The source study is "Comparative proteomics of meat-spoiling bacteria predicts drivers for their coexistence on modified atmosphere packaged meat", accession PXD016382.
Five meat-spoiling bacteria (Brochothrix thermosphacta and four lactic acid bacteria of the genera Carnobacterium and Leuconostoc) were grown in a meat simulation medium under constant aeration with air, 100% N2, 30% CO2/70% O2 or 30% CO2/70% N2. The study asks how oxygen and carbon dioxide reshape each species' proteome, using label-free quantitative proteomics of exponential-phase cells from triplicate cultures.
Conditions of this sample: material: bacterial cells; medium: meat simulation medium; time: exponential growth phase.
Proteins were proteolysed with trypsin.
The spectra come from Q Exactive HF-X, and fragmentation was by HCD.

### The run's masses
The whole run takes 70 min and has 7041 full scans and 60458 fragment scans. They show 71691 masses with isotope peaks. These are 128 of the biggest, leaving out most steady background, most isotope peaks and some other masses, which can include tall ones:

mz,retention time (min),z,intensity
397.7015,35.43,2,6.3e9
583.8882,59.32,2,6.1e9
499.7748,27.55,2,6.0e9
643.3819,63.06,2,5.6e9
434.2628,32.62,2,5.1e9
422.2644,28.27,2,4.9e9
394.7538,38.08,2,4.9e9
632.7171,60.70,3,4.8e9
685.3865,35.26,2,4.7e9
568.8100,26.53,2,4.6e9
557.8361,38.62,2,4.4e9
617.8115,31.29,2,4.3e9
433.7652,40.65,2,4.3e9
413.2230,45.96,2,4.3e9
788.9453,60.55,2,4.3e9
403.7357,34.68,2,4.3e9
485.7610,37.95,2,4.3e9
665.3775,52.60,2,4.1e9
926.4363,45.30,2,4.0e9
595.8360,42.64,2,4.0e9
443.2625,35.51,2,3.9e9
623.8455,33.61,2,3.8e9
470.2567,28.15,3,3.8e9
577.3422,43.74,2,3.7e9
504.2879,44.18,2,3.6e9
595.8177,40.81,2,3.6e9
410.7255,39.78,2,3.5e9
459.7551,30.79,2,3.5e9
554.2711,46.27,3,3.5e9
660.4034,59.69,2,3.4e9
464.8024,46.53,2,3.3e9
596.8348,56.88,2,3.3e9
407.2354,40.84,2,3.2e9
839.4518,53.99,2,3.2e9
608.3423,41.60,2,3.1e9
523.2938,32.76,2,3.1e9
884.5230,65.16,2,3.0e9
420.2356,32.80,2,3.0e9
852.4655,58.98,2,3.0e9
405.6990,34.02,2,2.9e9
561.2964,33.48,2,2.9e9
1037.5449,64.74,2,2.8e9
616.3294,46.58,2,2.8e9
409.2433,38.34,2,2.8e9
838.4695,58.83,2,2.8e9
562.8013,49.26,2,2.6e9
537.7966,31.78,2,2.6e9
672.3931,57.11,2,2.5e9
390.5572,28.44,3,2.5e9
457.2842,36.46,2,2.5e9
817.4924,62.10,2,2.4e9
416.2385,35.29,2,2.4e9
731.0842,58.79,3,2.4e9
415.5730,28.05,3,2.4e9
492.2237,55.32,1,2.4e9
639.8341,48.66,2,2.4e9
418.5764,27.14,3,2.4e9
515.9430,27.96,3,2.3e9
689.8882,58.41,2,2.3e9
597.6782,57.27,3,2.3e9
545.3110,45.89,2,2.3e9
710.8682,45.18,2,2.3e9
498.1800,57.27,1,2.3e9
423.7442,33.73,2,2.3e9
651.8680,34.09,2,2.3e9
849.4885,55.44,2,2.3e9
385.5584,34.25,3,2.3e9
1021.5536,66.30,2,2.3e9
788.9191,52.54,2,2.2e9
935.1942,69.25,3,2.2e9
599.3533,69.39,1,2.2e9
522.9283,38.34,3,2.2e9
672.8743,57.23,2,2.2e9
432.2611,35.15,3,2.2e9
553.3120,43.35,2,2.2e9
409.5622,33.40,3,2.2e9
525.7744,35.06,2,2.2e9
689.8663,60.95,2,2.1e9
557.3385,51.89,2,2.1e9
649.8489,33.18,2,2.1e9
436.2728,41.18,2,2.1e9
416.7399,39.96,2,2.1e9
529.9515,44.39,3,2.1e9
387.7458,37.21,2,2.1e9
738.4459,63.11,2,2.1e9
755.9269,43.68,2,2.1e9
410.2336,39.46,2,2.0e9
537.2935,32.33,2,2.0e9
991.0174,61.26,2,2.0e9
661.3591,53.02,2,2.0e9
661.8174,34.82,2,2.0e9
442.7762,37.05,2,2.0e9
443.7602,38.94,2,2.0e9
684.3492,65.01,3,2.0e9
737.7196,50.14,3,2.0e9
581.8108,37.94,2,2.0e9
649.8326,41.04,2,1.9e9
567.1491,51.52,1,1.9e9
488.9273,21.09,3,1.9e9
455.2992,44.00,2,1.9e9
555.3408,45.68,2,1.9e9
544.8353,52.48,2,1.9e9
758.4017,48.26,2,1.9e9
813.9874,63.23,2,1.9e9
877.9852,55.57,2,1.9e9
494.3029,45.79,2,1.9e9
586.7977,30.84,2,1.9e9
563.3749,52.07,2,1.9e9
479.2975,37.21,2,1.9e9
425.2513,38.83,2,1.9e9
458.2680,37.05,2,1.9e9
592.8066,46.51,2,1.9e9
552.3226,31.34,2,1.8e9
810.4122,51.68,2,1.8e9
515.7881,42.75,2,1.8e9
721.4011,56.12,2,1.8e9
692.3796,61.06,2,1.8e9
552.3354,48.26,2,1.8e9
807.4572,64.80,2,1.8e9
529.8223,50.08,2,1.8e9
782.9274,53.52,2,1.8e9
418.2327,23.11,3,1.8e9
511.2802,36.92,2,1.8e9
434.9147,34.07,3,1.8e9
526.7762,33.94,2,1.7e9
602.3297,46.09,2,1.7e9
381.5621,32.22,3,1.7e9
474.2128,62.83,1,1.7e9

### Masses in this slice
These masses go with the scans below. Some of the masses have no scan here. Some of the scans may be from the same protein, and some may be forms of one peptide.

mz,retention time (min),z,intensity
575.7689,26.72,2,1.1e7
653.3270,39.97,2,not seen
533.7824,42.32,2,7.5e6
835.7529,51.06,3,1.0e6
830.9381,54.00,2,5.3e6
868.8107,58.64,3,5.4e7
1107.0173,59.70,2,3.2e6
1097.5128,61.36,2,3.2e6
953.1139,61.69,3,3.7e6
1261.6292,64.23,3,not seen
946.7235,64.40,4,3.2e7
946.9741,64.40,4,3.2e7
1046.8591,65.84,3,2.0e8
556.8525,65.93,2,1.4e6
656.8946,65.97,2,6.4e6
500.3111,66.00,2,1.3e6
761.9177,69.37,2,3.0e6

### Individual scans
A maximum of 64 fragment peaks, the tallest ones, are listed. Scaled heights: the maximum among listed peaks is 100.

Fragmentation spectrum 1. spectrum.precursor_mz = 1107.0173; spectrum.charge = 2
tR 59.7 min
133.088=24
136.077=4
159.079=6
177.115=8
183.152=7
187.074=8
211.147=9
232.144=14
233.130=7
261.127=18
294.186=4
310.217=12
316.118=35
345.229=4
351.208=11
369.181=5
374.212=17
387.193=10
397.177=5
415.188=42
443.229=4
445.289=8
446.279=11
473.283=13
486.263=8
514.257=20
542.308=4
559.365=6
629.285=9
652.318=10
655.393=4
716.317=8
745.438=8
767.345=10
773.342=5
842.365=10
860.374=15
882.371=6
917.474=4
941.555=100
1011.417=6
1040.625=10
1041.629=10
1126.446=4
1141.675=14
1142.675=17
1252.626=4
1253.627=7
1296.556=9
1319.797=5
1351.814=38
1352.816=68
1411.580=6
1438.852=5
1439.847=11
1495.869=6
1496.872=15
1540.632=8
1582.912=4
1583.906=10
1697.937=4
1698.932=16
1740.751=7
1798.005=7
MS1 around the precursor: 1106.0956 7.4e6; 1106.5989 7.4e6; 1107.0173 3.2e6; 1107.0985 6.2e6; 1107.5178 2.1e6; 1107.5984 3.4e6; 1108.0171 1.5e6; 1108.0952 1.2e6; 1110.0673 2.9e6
Interpreted peaks: b2 (261.127), b3 (374.212), b4 (473.283), y3 (351.208), y5 (652.318), y6 (767.345), y11 (1296.556), a4 (445.289), y13 (1540.632), y15 (1740.751), a2 (233.130), y8 (1011.417), y7 (882.371), y12 (1411.580), y9 (1126.446), b6-H2O (655.393), b8 (917.474), immonium Y (136.077), y2 (294.186), b5-H2O (542.308)
Possible peptides:
  YPIVSIEDGLDEN(+0.98)DWDGFK, probability 0.99

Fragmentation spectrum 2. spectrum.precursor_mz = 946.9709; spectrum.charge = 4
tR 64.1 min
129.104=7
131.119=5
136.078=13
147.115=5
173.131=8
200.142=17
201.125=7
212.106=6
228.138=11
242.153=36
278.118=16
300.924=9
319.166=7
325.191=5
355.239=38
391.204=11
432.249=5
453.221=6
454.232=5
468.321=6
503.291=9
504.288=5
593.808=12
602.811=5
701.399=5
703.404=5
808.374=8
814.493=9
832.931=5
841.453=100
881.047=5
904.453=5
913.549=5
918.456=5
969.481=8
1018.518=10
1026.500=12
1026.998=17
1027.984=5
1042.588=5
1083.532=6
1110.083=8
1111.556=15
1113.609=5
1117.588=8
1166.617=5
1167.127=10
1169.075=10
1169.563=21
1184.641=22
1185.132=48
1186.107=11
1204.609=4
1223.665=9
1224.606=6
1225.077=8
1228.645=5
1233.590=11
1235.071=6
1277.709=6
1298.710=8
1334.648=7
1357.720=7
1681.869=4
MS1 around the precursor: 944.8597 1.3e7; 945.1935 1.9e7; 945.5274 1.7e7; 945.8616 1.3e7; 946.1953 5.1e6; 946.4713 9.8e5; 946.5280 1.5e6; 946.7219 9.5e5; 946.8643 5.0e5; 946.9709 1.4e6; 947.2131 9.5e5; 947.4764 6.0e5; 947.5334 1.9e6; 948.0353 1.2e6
Interpreted peaks: int(ALG) (242.153), a2 (200.142), y18 2+ isotope (1026.998), y20 2+ (1111.556), immonium Y (136.078), y18 2+ (1026.500), b10-H2O 2+ (593.808), y22 2+ (1233.590), b2 (228.138), y21 2+ (1169.075), b8 (1018.518), y5 (503.291), b6 (808.374), y22-NH3 2+ (1225.077), b9 (1117.588), y3 (319.166), y1-H2O (129.104), b7 2+ (453.221), y22-H2O 2+ (1224.606), y12 (1277.709), y4 (432.249), y7 (703.404), y16 2+ (904.453), b10 2+ (602.811), y1 (147.115), b10 (1204.609)
Possible peptides:
  NLC(+57.02)EKYPIVSIEDGLDENDWDGFKELTVALGDK as its M+2 isotope, probability 0.80
  NLC(+57.02)EKYPIVSIEDGLDEN(+0.98)DWDGFKELTVALGDK as its M+1 isotope, probability 0.15
A deamidated peptide is hard to tell from a heavier isotope of the unmodified one.

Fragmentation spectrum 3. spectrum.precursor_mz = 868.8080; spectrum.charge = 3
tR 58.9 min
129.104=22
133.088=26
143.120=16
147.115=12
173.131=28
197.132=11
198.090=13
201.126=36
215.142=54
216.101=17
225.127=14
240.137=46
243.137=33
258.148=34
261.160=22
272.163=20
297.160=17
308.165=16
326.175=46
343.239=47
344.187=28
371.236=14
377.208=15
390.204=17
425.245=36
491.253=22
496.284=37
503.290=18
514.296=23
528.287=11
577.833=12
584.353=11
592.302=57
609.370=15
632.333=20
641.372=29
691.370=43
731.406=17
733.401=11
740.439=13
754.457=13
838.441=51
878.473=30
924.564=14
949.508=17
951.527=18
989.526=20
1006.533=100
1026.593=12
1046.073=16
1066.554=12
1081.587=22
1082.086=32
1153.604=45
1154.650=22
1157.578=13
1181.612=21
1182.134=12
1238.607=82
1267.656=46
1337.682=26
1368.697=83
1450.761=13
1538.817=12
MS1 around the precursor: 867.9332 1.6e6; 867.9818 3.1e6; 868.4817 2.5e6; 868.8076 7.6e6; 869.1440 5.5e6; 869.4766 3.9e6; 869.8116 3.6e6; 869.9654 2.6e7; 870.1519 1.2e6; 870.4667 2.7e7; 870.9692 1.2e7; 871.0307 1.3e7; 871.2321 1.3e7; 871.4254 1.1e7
Interpreted peaks: y11 (1238.607), y5 (592.302), a2 (215.142), y7 (838.441), b3-H2O (326.175), y6 (691.370), b5-H2O (496.284), int(TV) (201.126), b4-H2O (425.245), y2-H2O (258.148), b2 (243.137), y20 2+ isotope (1082.086), b3 (344.187), int(TV-CO) (173.131), y12 (1337.682), b5 (514.296), y4 (491.253), b11 (1154.650), y20 2+ (1081.587), y1-H2O (129.104), y18 2+ (989.526), int(TVA) (272.163), y8 (951.527), int(TN) (216.101), y19 2+ (1046.073), y3 (377.208), b6-H2O (609.370), b2-H2O (225.127), int(TN-H2O) (198.090), y13 (1450.761), y9 (1066.554), b10 (1026.593), y1 (147.115), b11 2+ (577.833)
Possible peptides:
  ELTVALGDKVQLVGDDLFVTNTEK, probability 0.99

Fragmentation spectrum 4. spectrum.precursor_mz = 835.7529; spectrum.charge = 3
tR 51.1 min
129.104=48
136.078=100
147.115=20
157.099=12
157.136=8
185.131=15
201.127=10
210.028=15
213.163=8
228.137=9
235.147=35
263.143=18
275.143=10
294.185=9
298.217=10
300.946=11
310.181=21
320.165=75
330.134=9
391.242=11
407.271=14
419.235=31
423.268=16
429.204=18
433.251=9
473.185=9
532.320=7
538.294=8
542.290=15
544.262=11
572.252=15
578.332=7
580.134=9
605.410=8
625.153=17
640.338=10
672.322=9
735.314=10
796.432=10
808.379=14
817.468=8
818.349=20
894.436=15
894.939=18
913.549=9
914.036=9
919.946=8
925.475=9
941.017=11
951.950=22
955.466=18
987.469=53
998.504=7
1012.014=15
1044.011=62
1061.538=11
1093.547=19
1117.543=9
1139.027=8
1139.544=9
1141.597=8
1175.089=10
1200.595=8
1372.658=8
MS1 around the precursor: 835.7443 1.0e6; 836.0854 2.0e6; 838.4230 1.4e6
Interpreted peaks: immonium Y (136.078), b3 (320.165), y19 2+ (1044.011), y18 2+ (987.469), a2 (129.104), int(VY-CO) (235.147), b4 (419.235), y17 2+ (951.950), y2 (310.181), y1 (147.115), y20 2+ (1093.547), int(VY) (263.143), y18-CH4SO 2+ (955.466), y16 2+ isotope (894.939), y3 (423.268), y19-CH4SO 2+ (1012.014), int(LA) (185.131), y16 2+ (894.436), b2 (157.099), a4 (391.242), y21 2+ (1175.089), y4 (538.294), int(VL) (213.163), y17-CH4SO 2+ (919.946), y10 (1200.595), int(LA-CO) (157.136), b5 (532.320), y8 (998.504)
Possible peptides:
  GVYVLADSGEGEKTTAEM(+15.99)IDLYK, probability 0.99

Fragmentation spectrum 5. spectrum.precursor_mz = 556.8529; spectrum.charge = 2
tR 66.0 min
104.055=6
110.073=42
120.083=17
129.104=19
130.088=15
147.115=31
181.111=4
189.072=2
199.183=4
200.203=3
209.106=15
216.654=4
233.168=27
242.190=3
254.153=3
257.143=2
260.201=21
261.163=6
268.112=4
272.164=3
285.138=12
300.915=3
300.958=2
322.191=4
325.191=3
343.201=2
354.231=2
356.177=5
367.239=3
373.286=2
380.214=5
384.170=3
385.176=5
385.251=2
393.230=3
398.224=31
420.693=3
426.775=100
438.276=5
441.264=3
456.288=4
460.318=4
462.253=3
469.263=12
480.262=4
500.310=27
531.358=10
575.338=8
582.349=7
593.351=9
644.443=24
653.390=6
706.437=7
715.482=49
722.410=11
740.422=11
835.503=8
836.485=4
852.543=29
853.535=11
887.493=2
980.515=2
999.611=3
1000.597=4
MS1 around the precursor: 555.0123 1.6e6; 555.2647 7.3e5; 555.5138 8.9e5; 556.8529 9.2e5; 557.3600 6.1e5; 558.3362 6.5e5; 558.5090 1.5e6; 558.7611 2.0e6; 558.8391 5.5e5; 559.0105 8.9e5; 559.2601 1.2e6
Interpreted peaks: y8 2+ (426.775), y7 (715.482), immonium H (110.073), y1 (147.115), b3 (398.224), y8 (852.543), y9 2+ (500.310), a2 (233.168), y6 (644.443), y2 (260.201), y1-H2O (129.104), immonium F (120.083), int(HA) (209.106), y1-NH3 (130.088), int(FH) (285.138), b4 (469.263), b7 (740.422), b7-H2O (722.410), y5 (531.358), b5 (582.349), b6 (653.390), b2 (261.163), b3-H2O (380.214), int(FHA) (356.177), y4 (460.318), int(HAL) (322.191), int(HA-CO) (181.111), y2-H2O (242.190), int(HALA) (393.230), int(LAS-H2O) (254.153), int(LAS) (272.164), y9 (999.611), a4 (441.264), y3 (373.286), int(FH-CO) (257.143), int(ALAS) (343.201), int(LASI) (385.251)
Possible peptides:
  IFHALASILK, probability 0.99

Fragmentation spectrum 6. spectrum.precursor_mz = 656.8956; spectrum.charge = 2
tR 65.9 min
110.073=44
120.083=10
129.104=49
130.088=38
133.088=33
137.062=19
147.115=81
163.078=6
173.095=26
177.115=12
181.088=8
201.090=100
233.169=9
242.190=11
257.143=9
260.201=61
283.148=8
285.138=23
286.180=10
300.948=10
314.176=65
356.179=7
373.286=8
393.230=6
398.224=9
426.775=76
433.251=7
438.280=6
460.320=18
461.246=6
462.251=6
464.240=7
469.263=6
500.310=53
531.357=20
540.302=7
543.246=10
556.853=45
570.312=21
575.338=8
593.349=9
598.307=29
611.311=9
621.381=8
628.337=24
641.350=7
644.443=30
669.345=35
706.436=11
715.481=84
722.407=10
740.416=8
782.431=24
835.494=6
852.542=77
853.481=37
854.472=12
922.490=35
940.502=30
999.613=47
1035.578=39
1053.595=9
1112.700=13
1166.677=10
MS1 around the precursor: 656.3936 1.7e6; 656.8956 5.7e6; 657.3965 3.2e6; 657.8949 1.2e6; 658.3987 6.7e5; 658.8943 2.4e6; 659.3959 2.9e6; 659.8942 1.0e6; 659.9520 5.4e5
Compared with scan 5, this peptide measures about 200.09 Da heavier. Recurring here: that scan's y4, y5, y6, y7, y8, y8 2+, y9 and y9 2+. Shifted by that mass: scan 5's b2 to 461.246 (b4 here), b3 to 598.307 (b5 here), b4 to 669.345 (b6 here), b5 to 782.431 (b7 here), b7 to 940.502 (b9 here).
Interpreted peaks: b2 (201.090), y7 (715.481), y1 (147.115), y8 (852.542), y8 2+ (426.775), b3 (314.176), y2 (260.201), y9 2+ (500.310), y1-H2O (129.104), y9 (999.613), y10 2+ (556.853), immonium H (110.073), b10-H2O (1035.578), y1-NH3 (130.088), b9-H2O (922.490), b6 (669.345), y6 (644.443), b9 (940.502), b5 (598.307), a2 (173.095), b7 (782.431), int(FH) (285.138), a5 (570.312), y5 (531.357), y4 (460.320), y10 (1112.700), y2-H2O (242.190), b11 (1166.677), a3 (286.180), immonium F (120.083), int(FH-CO) (257.143), int(IFH) (398.224), b10 (1053.595), y11 2+ (621.381), y3 (373.286), a6 (641.350), a4 (433.251), int(FHA) (356.179), int(HALA) (393.230), b4 (461.246), int(IFHA) (469.263)
Possible peptides:
  AEIFHALASILK, probability 0.99

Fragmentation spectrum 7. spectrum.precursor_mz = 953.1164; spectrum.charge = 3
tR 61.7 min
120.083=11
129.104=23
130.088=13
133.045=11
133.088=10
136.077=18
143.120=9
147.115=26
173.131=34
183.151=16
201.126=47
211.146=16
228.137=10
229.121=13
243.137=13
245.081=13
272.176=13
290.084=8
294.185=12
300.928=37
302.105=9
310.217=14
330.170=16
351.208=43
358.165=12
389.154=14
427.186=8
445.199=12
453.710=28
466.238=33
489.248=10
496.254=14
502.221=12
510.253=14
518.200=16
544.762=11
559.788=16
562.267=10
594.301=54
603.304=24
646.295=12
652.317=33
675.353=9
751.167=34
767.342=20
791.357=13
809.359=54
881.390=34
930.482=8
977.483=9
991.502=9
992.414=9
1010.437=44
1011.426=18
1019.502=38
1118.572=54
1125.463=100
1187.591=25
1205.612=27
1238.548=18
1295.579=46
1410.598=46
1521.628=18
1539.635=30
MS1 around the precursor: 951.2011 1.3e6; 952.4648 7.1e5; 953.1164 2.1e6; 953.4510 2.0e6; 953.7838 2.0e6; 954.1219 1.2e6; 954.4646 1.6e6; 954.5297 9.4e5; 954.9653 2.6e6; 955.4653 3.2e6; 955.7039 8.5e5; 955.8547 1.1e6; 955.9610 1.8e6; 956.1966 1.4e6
Against scan 1, the neutral mass is about 644.31 Da heavier. Shared peaks include scan 1's y2, y3, y5 and y6.
Interpreted peaks: y9 (1125.463), b6 (809.359), b9 (1118.572), b10-H2O 2+ (594.301), a2 (201.126), y11 (1295.579), y12 (1410.598), y8 (1010.437), y3 (351.208), b8 (1019.502), y7 (881.390), y4 (466.238), y5 (652.317), y13 (1539.635), b7 2+ (453.710), b10 (1205.612), y1 (147.115), b10-H2O (1187.591), b10 2+ (603.304), y1-H2O (129.104), y6 (767.342), immonium Y (136.077), y13-H2O (1521.628), y10 (1238.548), int(PI) (211.146), b4 (518.200), int(SIE) (330.170), b9 2+ (559.788), int(PI-CO) (183.151), int(PIV) (310.217), b8 2+ (510.253), b3 (389.154), b6-H2O (791.357), y1-NH3 (130.088), int(IE) (243.137), int(ED) (245.081), b2 (229.121), int(IED) (358.165), b7-NH3 2+ (445.199), b5 (646.295), y2 (294.185), immonium F (120.083), immonium C(cam) (133.045), a8 (991.502), y8-H2O (992.414), int(C(+57.02)E) (290.084)
Possible peptides:
  N(+0.98)LC(+57.02)EKYPIVSIEDGLDENDWDGFK, probability 0.95

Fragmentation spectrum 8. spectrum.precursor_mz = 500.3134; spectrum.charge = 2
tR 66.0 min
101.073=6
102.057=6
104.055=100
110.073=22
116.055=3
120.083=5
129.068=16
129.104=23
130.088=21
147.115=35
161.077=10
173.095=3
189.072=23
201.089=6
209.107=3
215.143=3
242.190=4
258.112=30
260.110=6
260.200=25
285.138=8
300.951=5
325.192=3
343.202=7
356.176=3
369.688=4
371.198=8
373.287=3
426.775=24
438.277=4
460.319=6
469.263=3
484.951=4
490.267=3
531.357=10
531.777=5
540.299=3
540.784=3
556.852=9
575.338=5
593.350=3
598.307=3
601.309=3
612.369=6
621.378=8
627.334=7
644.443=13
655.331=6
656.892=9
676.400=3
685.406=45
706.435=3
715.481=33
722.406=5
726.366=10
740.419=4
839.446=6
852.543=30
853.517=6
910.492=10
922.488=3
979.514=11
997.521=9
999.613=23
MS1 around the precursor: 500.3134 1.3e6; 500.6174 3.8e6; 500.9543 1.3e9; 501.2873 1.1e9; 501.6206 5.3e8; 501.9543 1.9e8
Compared with scan 5, the neutral mass is about 113.08 Da lighter. The peaks in common include scan 5's y2, y3, y4, y5, y6, y7, y8 and y8 2+. Shifted by that mass: that scan's b3 to 285.138 (b2 here), b4 to 356.176 (b3 here), b5 to 469.263 (b4 here), b6 to 540.299 (b5 here), b7 to 627.334 (b6 here).
Interpreted peaks: y1 (147.115), y7 (715.481), y8 (852.543), y2 (260.200), y8 2+ (426.775), y1-H2O (129.104), precursor (999.613), immonium H (110.073), y1-NH3 (130.088), y6 (644.443), y5 (531.357), b2 (285.138), int(ALAS) (343.202), b6 (627.334), y4 (460.319), immonium F (120.083), b7-H2O (722.406), b7 (740.419), y2-H2O (242.190), b3 (356.176), b4 (469.263), b5 (540.299), y3 (373.287)
Possible peptides:
  FHALASILK, probability 0.99

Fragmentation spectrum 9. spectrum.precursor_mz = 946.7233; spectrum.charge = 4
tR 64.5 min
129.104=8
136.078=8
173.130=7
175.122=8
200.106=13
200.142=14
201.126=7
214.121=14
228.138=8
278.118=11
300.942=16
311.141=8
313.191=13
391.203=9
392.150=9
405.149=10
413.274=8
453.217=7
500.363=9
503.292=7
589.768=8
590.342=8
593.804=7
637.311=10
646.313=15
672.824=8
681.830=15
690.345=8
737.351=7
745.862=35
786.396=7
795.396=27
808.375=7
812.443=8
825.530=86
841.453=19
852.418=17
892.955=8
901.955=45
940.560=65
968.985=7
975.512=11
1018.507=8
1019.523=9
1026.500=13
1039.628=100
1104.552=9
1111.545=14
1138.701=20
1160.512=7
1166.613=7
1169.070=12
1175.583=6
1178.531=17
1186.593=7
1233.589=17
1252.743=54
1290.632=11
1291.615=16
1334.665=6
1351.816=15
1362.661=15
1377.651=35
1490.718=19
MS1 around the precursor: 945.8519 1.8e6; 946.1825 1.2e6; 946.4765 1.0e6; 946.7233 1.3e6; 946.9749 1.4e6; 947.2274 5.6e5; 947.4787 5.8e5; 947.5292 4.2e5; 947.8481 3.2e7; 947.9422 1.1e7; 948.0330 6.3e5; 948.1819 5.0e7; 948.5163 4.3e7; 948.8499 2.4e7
Interpreted peaks: y22 2+ (1233.589), y17 3+ (646.313), y20 2+ (1111.545), a2 (200.142), y18 2+ (1026.500), y21 2+ (1169.070), y1-H2O (129.104), b8 (1018.507), b2 (228.138), immonium Y (136.078), y5 (503.292), b6 (808.375), b10-H2O 2+ (593.804), y17 2+ (968.985), b7 2+ (453.217), b10-H2O (1186.593)
Possible peptides:
  NLC(+57.02)EKYPIVSIEDGLDENDWDGFKELTVALGDK as its M+1 isotope, probability 0.90

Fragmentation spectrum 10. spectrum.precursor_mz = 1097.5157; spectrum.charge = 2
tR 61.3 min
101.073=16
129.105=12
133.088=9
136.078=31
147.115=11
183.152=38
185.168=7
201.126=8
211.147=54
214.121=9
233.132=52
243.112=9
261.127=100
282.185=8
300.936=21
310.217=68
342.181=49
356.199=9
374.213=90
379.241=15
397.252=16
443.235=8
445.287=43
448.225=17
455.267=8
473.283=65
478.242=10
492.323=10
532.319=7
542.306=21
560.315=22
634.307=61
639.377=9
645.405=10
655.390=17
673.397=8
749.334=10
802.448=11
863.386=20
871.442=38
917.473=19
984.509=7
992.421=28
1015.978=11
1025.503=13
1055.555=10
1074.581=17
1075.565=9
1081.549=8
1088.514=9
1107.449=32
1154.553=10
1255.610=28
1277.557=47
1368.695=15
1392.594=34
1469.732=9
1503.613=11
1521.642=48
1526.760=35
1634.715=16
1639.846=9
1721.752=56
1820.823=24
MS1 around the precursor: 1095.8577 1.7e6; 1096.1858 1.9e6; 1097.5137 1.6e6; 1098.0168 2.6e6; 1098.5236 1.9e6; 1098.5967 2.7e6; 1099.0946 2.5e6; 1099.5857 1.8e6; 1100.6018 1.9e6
Against scan 1, the neutral mass is about 19.00 Da lighter. Shared peaks include that scan's b2, b3, b4 and b8. Shifted by that mass: scan 1's y7 to 863.386, y8 to 992.421, y9 to 1107.449, y11 to 1277.557, y12 to 1392.594.
Interpreted peaks: b2 (261.127), b3 (374.213), int(PIV) (310.217), b4 (473.283), y5 (634.307), y15 (1721.752), int(PI) (211.147), a2 (233.132), y13 (1521.642), y11 (1277.557), a4 (445.287), int(PI-CO) (183.152), y12 (1392.594), y9 (1107.449), immonium Y (136.078), y8 (992.421), y16 (1820.823), b5 (560.315), b5-H2O (542.306), y7 (863.386), b8 (917.473), b6-H2O (655.390), y4 (448.225), y14 (1634.715), int(PIVS) (397.252), y1-H2O (129.105), b7 (802.448), y13-H2O (1503.613), y1 (147.115), y18 2+ (1015.978), y6 (749.334), a6 (645.405), b2-H2O (243.112), b3-H2O (356.199), precursor-H2O 2+ (1088.514), int(PIVSIE) (639.377), b4-H2O (455.267), b6 (673.397), int(SI) (201.126), a5 (532.319)
Possible peptides:
  YPIVSIEDGLDENDWD(-18.01)GFK, probability 0.85

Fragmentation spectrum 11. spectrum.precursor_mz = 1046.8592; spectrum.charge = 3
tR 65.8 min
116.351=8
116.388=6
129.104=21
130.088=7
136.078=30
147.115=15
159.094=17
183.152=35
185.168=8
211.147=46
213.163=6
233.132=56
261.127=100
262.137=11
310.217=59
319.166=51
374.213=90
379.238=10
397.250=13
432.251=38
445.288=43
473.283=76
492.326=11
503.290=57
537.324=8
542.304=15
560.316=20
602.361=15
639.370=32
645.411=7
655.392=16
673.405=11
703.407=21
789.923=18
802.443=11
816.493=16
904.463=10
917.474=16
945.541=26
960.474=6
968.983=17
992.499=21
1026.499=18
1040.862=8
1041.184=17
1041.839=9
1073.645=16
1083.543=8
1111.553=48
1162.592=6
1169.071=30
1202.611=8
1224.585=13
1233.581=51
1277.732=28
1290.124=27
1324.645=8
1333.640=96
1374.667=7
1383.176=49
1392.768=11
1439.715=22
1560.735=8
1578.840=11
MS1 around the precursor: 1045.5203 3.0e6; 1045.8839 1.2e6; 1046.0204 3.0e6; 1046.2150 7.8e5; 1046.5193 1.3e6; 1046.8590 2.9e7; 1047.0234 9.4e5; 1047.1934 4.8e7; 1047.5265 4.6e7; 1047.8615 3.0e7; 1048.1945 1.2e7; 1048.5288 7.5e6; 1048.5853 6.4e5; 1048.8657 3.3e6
Relative to scan 1, this peptide measures about 925.54 Da heavier. The peaks in common include scan 1's b2, b3, b4 and b8.
Interpreted peaks: b2 (261.127), y24 2+ (1333.640), b3 (374.213), b4 (473.283), int(PIV) (310.217), y5 (503.290), a2 (233.132), y3 (319.166), y22 2+ (1233.581), y25 2+ (1383.176), y20 2+ (1111.553), int(PI) (211.147), a4 (445.288), y4 (432.251), int(PI-CO) (183.152), y12 2+ (639.370), immonium Y (136.078), y21 2+ (1169.071), y12 (1277.732), y23 2+ (1290.124), y9 (945.541), y26 2+ (1439.715), y27 3+ (992.499), y7 (703.407), y1-H2O (129.104), b5 (560.316), y14 2+ (789.923), y18 2+ (1026.499), y17 2+ (968.983), precursor-NH3 3+ (1041.184), immonium W (159.094), b6-H2O (655.392), b8 (917.474), y8 (816.493), y10 (1073.645), b5-H2O (542.304), y6 (602.361), y1 (147.115), y22-H2O 2+ (1224.585), int(PIVS) (397.250), b6 (673.405), y13 (1392.768), b7 (802.443), y14 (1578.840), y16 2+ (904.463), b11 (1202.611), precursor-H2O 3+ (1040.862), y24-H2O 2+ (1324.645), int(IV-CO) (185.168), b14 (1560.735), y10 2+ (537.324), y1-NH3 (130.088), a6 (645.411), y25-NH3 2+ (1374.667), y17-NH3 2+ (960.474), int(IV) (213.163)
Possible peptides:
  YPIVSIEDGLDENDWDGFKELTVALGDK, probability 0.99

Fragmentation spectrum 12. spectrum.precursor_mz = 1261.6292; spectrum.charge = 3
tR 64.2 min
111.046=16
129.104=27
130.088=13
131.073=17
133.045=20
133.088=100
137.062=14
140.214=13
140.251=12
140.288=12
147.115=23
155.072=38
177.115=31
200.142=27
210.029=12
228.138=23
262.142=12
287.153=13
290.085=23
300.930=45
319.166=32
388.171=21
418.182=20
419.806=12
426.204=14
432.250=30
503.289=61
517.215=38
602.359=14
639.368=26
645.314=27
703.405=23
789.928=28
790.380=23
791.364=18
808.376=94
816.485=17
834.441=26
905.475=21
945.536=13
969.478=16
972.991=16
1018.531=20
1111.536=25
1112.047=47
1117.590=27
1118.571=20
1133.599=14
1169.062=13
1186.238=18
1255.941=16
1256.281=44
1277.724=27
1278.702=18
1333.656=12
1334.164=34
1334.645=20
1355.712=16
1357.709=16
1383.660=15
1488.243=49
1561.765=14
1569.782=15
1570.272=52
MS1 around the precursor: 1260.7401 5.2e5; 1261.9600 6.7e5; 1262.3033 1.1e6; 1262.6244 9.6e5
Compared with scan 11, the neutral mass is about 644.31 Da heavier. The peaks in common include that scan's y8, y9, y12, y12 2+, y14 2+, y20 2+, y21 2+ and y24 2+. Moved by the same mass: that scan's b3 to 1018.531 (b8 here), b4 to 1117.590 (b9 here), b8 to 1561.765 (b13 here).
Interpreted peaks: b6 (808.376), y5 (503.289), y28 2+ isotope (1570.272), y27 2+ (1488.243), y20 2+ isotope (1112.047), precursor-NH3 3+ isotope (1256.281), b4 (517.215), y24 2+ isotope (1334.164), y3 (319.166), y4 (432.250), y14 2+ (789.928), b5 (645.314), y12 (1277.724), y1-H2O (129.104), b9 (1117.590), a2 (200.142), y12 2+ (639.368), y20 2+ (1111.536), int(C(+57.02)E) (290.085), b6-H2O (790.380), y1 (147.115), b2 (228.138), y7 (703.405), b3 (388.171), immonium C(cam) (133.045), b8 (1018.531), int(C(+57.02)EK) (418.182), b6-NH3 (791.364), y8 (816.485), precursor-NH3 3+ (1255.941), y28 2+ (1569.782), b13 (1561.765), y6 (602.359), y1-NH3 (130.088), y9 (945.536), y21 2+ (1169.062), y2 (262.142), y24 2+ (1333.656)
Possible peptides:
  NLC(+57.02)EKYPIVSIEDGLDENDWDGFKELTVALGDK, probability 0.99

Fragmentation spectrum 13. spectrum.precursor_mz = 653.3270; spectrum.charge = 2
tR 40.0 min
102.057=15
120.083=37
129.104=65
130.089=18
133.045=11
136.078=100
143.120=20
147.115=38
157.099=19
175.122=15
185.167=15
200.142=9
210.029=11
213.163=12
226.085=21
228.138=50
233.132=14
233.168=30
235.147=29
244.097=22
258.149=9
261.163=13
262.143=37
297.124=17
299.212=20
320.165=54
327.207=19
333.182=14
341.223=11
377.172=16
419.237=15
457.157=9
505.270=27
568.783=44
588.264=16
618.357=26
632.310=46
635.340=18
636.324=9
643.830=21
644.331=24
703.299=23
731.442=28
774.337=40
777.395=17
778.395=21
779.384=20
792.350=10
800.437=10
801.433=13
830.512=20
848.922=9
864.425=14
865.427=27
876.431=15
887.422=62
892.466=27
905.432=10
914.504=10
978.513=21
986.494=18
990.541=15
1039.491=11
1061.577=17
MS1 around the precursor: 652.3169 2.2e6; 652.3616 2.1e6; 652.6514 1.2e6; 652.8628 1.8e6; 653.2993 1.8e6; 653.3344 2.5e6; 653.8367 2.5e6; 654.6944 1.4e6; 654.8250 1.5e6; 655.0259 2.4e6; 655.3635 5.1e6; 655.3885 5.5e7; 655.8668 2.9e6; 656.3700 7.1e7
Interpreted peaks: immonium Y (136.078), a2 (129.104), y9 (887.422), b3 (320.165), y8 (774.337), y1 (147.115), y7 (703.299), int(GEG) (244.097), int(GEG-H2O) (226.085), b2 (157.099), y10 (986.494), y1-NH3 (130.089), immonium E (102.057), b4 (419.237), y3 (333.182), y2-H2O (258.149)
Possible peptides:
  GVYVLADS(-18.01)GEGEK, probability 0.45
  GVYVLADSGE(-18.01)GEK, probability 0.35
  GVYVLAD(-18.01)SGEGEK, probability 0.05
The site of the modification is ambiguous.

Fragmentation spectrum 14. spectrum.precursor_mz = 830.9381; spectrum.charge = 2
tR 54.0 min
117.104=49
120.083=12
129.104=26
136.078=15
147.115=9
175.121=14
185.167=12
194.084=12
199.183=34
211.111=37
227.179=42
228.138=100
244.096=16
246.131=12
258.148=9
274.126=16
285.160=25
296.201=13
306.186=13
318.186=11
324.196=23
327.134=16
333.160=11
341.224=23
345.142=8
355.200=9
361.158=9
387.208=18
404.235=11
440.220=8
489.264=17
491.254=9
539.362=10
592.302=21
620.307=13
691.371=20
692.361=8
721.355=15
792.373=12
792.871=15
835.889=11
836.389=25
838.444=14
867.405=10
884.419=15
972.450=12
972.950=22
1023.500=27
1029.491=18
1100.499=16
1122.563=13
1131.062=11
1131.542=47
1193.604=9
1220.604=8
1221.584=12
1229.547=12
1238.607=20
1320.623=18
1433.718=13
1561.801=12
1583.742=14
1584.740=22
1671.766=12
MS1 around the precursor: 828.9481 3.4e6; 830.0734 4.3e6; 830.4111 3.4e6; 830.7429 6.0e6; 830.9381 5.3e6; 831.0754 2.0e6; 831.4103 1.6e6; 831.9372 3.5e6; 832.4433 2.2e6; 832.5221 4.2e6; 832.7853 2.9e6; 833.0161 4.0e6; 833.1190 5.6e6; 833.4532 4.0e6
Interpreted peaks: nothing assigned
Possible peptides: no reliable match

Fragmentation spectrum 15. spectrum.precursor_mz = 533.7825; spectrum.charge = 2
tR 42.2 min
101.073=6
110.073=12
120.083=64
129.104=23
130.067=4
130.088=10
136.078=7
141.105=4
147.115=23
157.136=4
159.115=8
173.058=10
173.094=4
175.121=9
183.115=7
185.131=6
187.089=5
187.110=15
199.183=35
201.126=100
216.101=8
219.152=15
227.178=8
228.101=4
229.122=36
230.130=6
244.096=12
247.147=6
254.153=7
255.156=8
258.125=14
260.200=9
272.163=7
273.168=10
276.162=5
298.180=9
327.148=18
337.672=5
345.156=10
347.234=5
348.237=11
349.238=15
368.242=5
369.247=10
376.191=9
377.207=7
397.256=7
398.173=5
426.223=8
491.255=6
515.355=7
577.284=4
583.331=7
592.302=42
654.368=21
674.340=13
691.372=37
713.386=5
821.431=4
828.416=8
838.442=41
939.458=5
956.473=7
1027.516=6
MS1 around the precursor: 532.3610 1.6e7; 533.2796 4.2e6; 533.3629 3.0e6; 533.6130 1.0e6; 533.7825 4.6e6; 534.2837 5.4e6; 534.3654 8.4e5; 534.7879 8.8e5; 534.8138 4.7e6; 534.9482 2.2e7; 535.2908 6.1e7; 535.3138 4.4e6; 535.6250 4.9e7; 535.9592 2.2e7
Against scan 3, the neutral mass is about 1537.85 Da lighter. Recurring here: scan 3's y1, y3, y4, y5, y6 and y7.
Interpreted peaks: a2 (201.126), immonium F (120.083), y5 (592.302), y7 (838.442), y6 (691.372), b2 (229.122), y1-H2O (129.104), y1 (147.115), int(FV-CO) (219.152), y6-NH3 (674.340), y1-NH3 (130.088), b3 (376.191), int(TN) (216.101), y3 (377.207), y4 (491.255), int(FV) (247.147), y6-NH3 2+ (337.672), y2 (276.162)
Possible peptides:
  DLFVTNTEK, probability 0.99

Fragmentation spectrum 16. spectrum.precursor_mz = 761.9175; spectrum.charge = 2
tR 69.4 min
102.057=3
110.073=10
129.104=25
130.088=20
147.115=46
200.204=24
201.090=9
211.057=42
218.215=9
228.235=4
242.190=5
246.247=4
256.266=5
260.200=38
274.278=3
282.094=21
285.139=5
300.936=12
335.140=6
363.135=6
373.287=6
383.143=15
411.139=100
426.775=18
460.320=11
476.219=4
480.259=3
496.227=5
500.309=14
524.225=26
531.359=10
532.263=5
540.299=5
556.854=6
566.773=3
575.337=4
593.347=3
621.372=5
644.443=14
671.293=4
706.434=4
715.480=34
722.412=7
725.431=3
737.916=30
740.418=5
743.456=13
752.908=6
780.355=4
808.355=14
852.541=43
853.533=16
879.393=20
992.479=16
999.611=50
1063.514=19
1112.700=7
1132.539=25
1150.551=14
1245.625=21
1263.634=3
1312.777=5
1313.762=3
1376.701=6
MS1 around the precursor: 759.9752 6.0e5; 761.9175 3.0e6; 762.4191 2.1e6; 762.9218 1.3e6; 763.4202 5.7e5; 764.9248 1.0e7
Interpreted peaks: nothing assigned
Possible peptides: no peptide assigned

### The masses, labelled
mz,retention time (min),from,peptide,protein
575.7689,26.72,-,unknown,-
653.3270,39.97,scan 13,GVYVLADS(-18.01)GEGEK (site uncertain),eno
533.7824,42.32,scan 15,DLFVTNTEK,eno
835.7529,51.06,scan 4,GVYVLADSGEGEKTTAEM(+15.99)IDLYK,eno
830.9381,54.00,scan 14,unknown,-
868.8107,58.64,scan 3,ELTVALGDKVQLVGDDLFVTNTEK,eno
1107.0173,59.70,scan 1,YPIVSIEDGLDEN(+0.98)DWDGFK,eno
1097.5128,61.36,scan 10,YPIVSIEDGLDENDWD(-18.01)GFK,eno
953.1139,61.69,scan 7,N(+0.98)LC(+57.02)EKYPIVSIEDGLDENDWDGFK,eno
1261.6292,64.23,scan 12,NLC(+57.02)EKYPIVSIEDGLDENDWDGFKELTVALGDK,eno
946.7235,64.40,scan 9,NLC(+57.02)EKYPIVSIEDGLDENDWDGFKELTVALGDK as its M+1 isotope,eno
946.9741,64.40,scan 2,NLC(+57.02)EKYPIVSIEDGLDENDWDGFKELTVALGDK as its M+2 isotope (uncertain),eno
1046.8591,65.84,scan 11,YPIVSIEDGLDENDWDGFKELTVALGDK,eno
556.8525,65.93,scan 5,IFHALASILK,eno
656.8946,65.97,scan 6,AEIFHALASILK,eno
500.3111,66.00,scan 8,FHALASILK,eno
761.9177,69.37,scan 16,unknown,-

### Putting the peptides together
- Scans 1, 2, 3, 4, 5, 6, 7, 8, 9, 10, 11, 12, 13 and 15: 11 peptides of Enolase (eno, A0A1D2K5L8). These scans cover residues 183-194 and 254-324 of its 431 residues.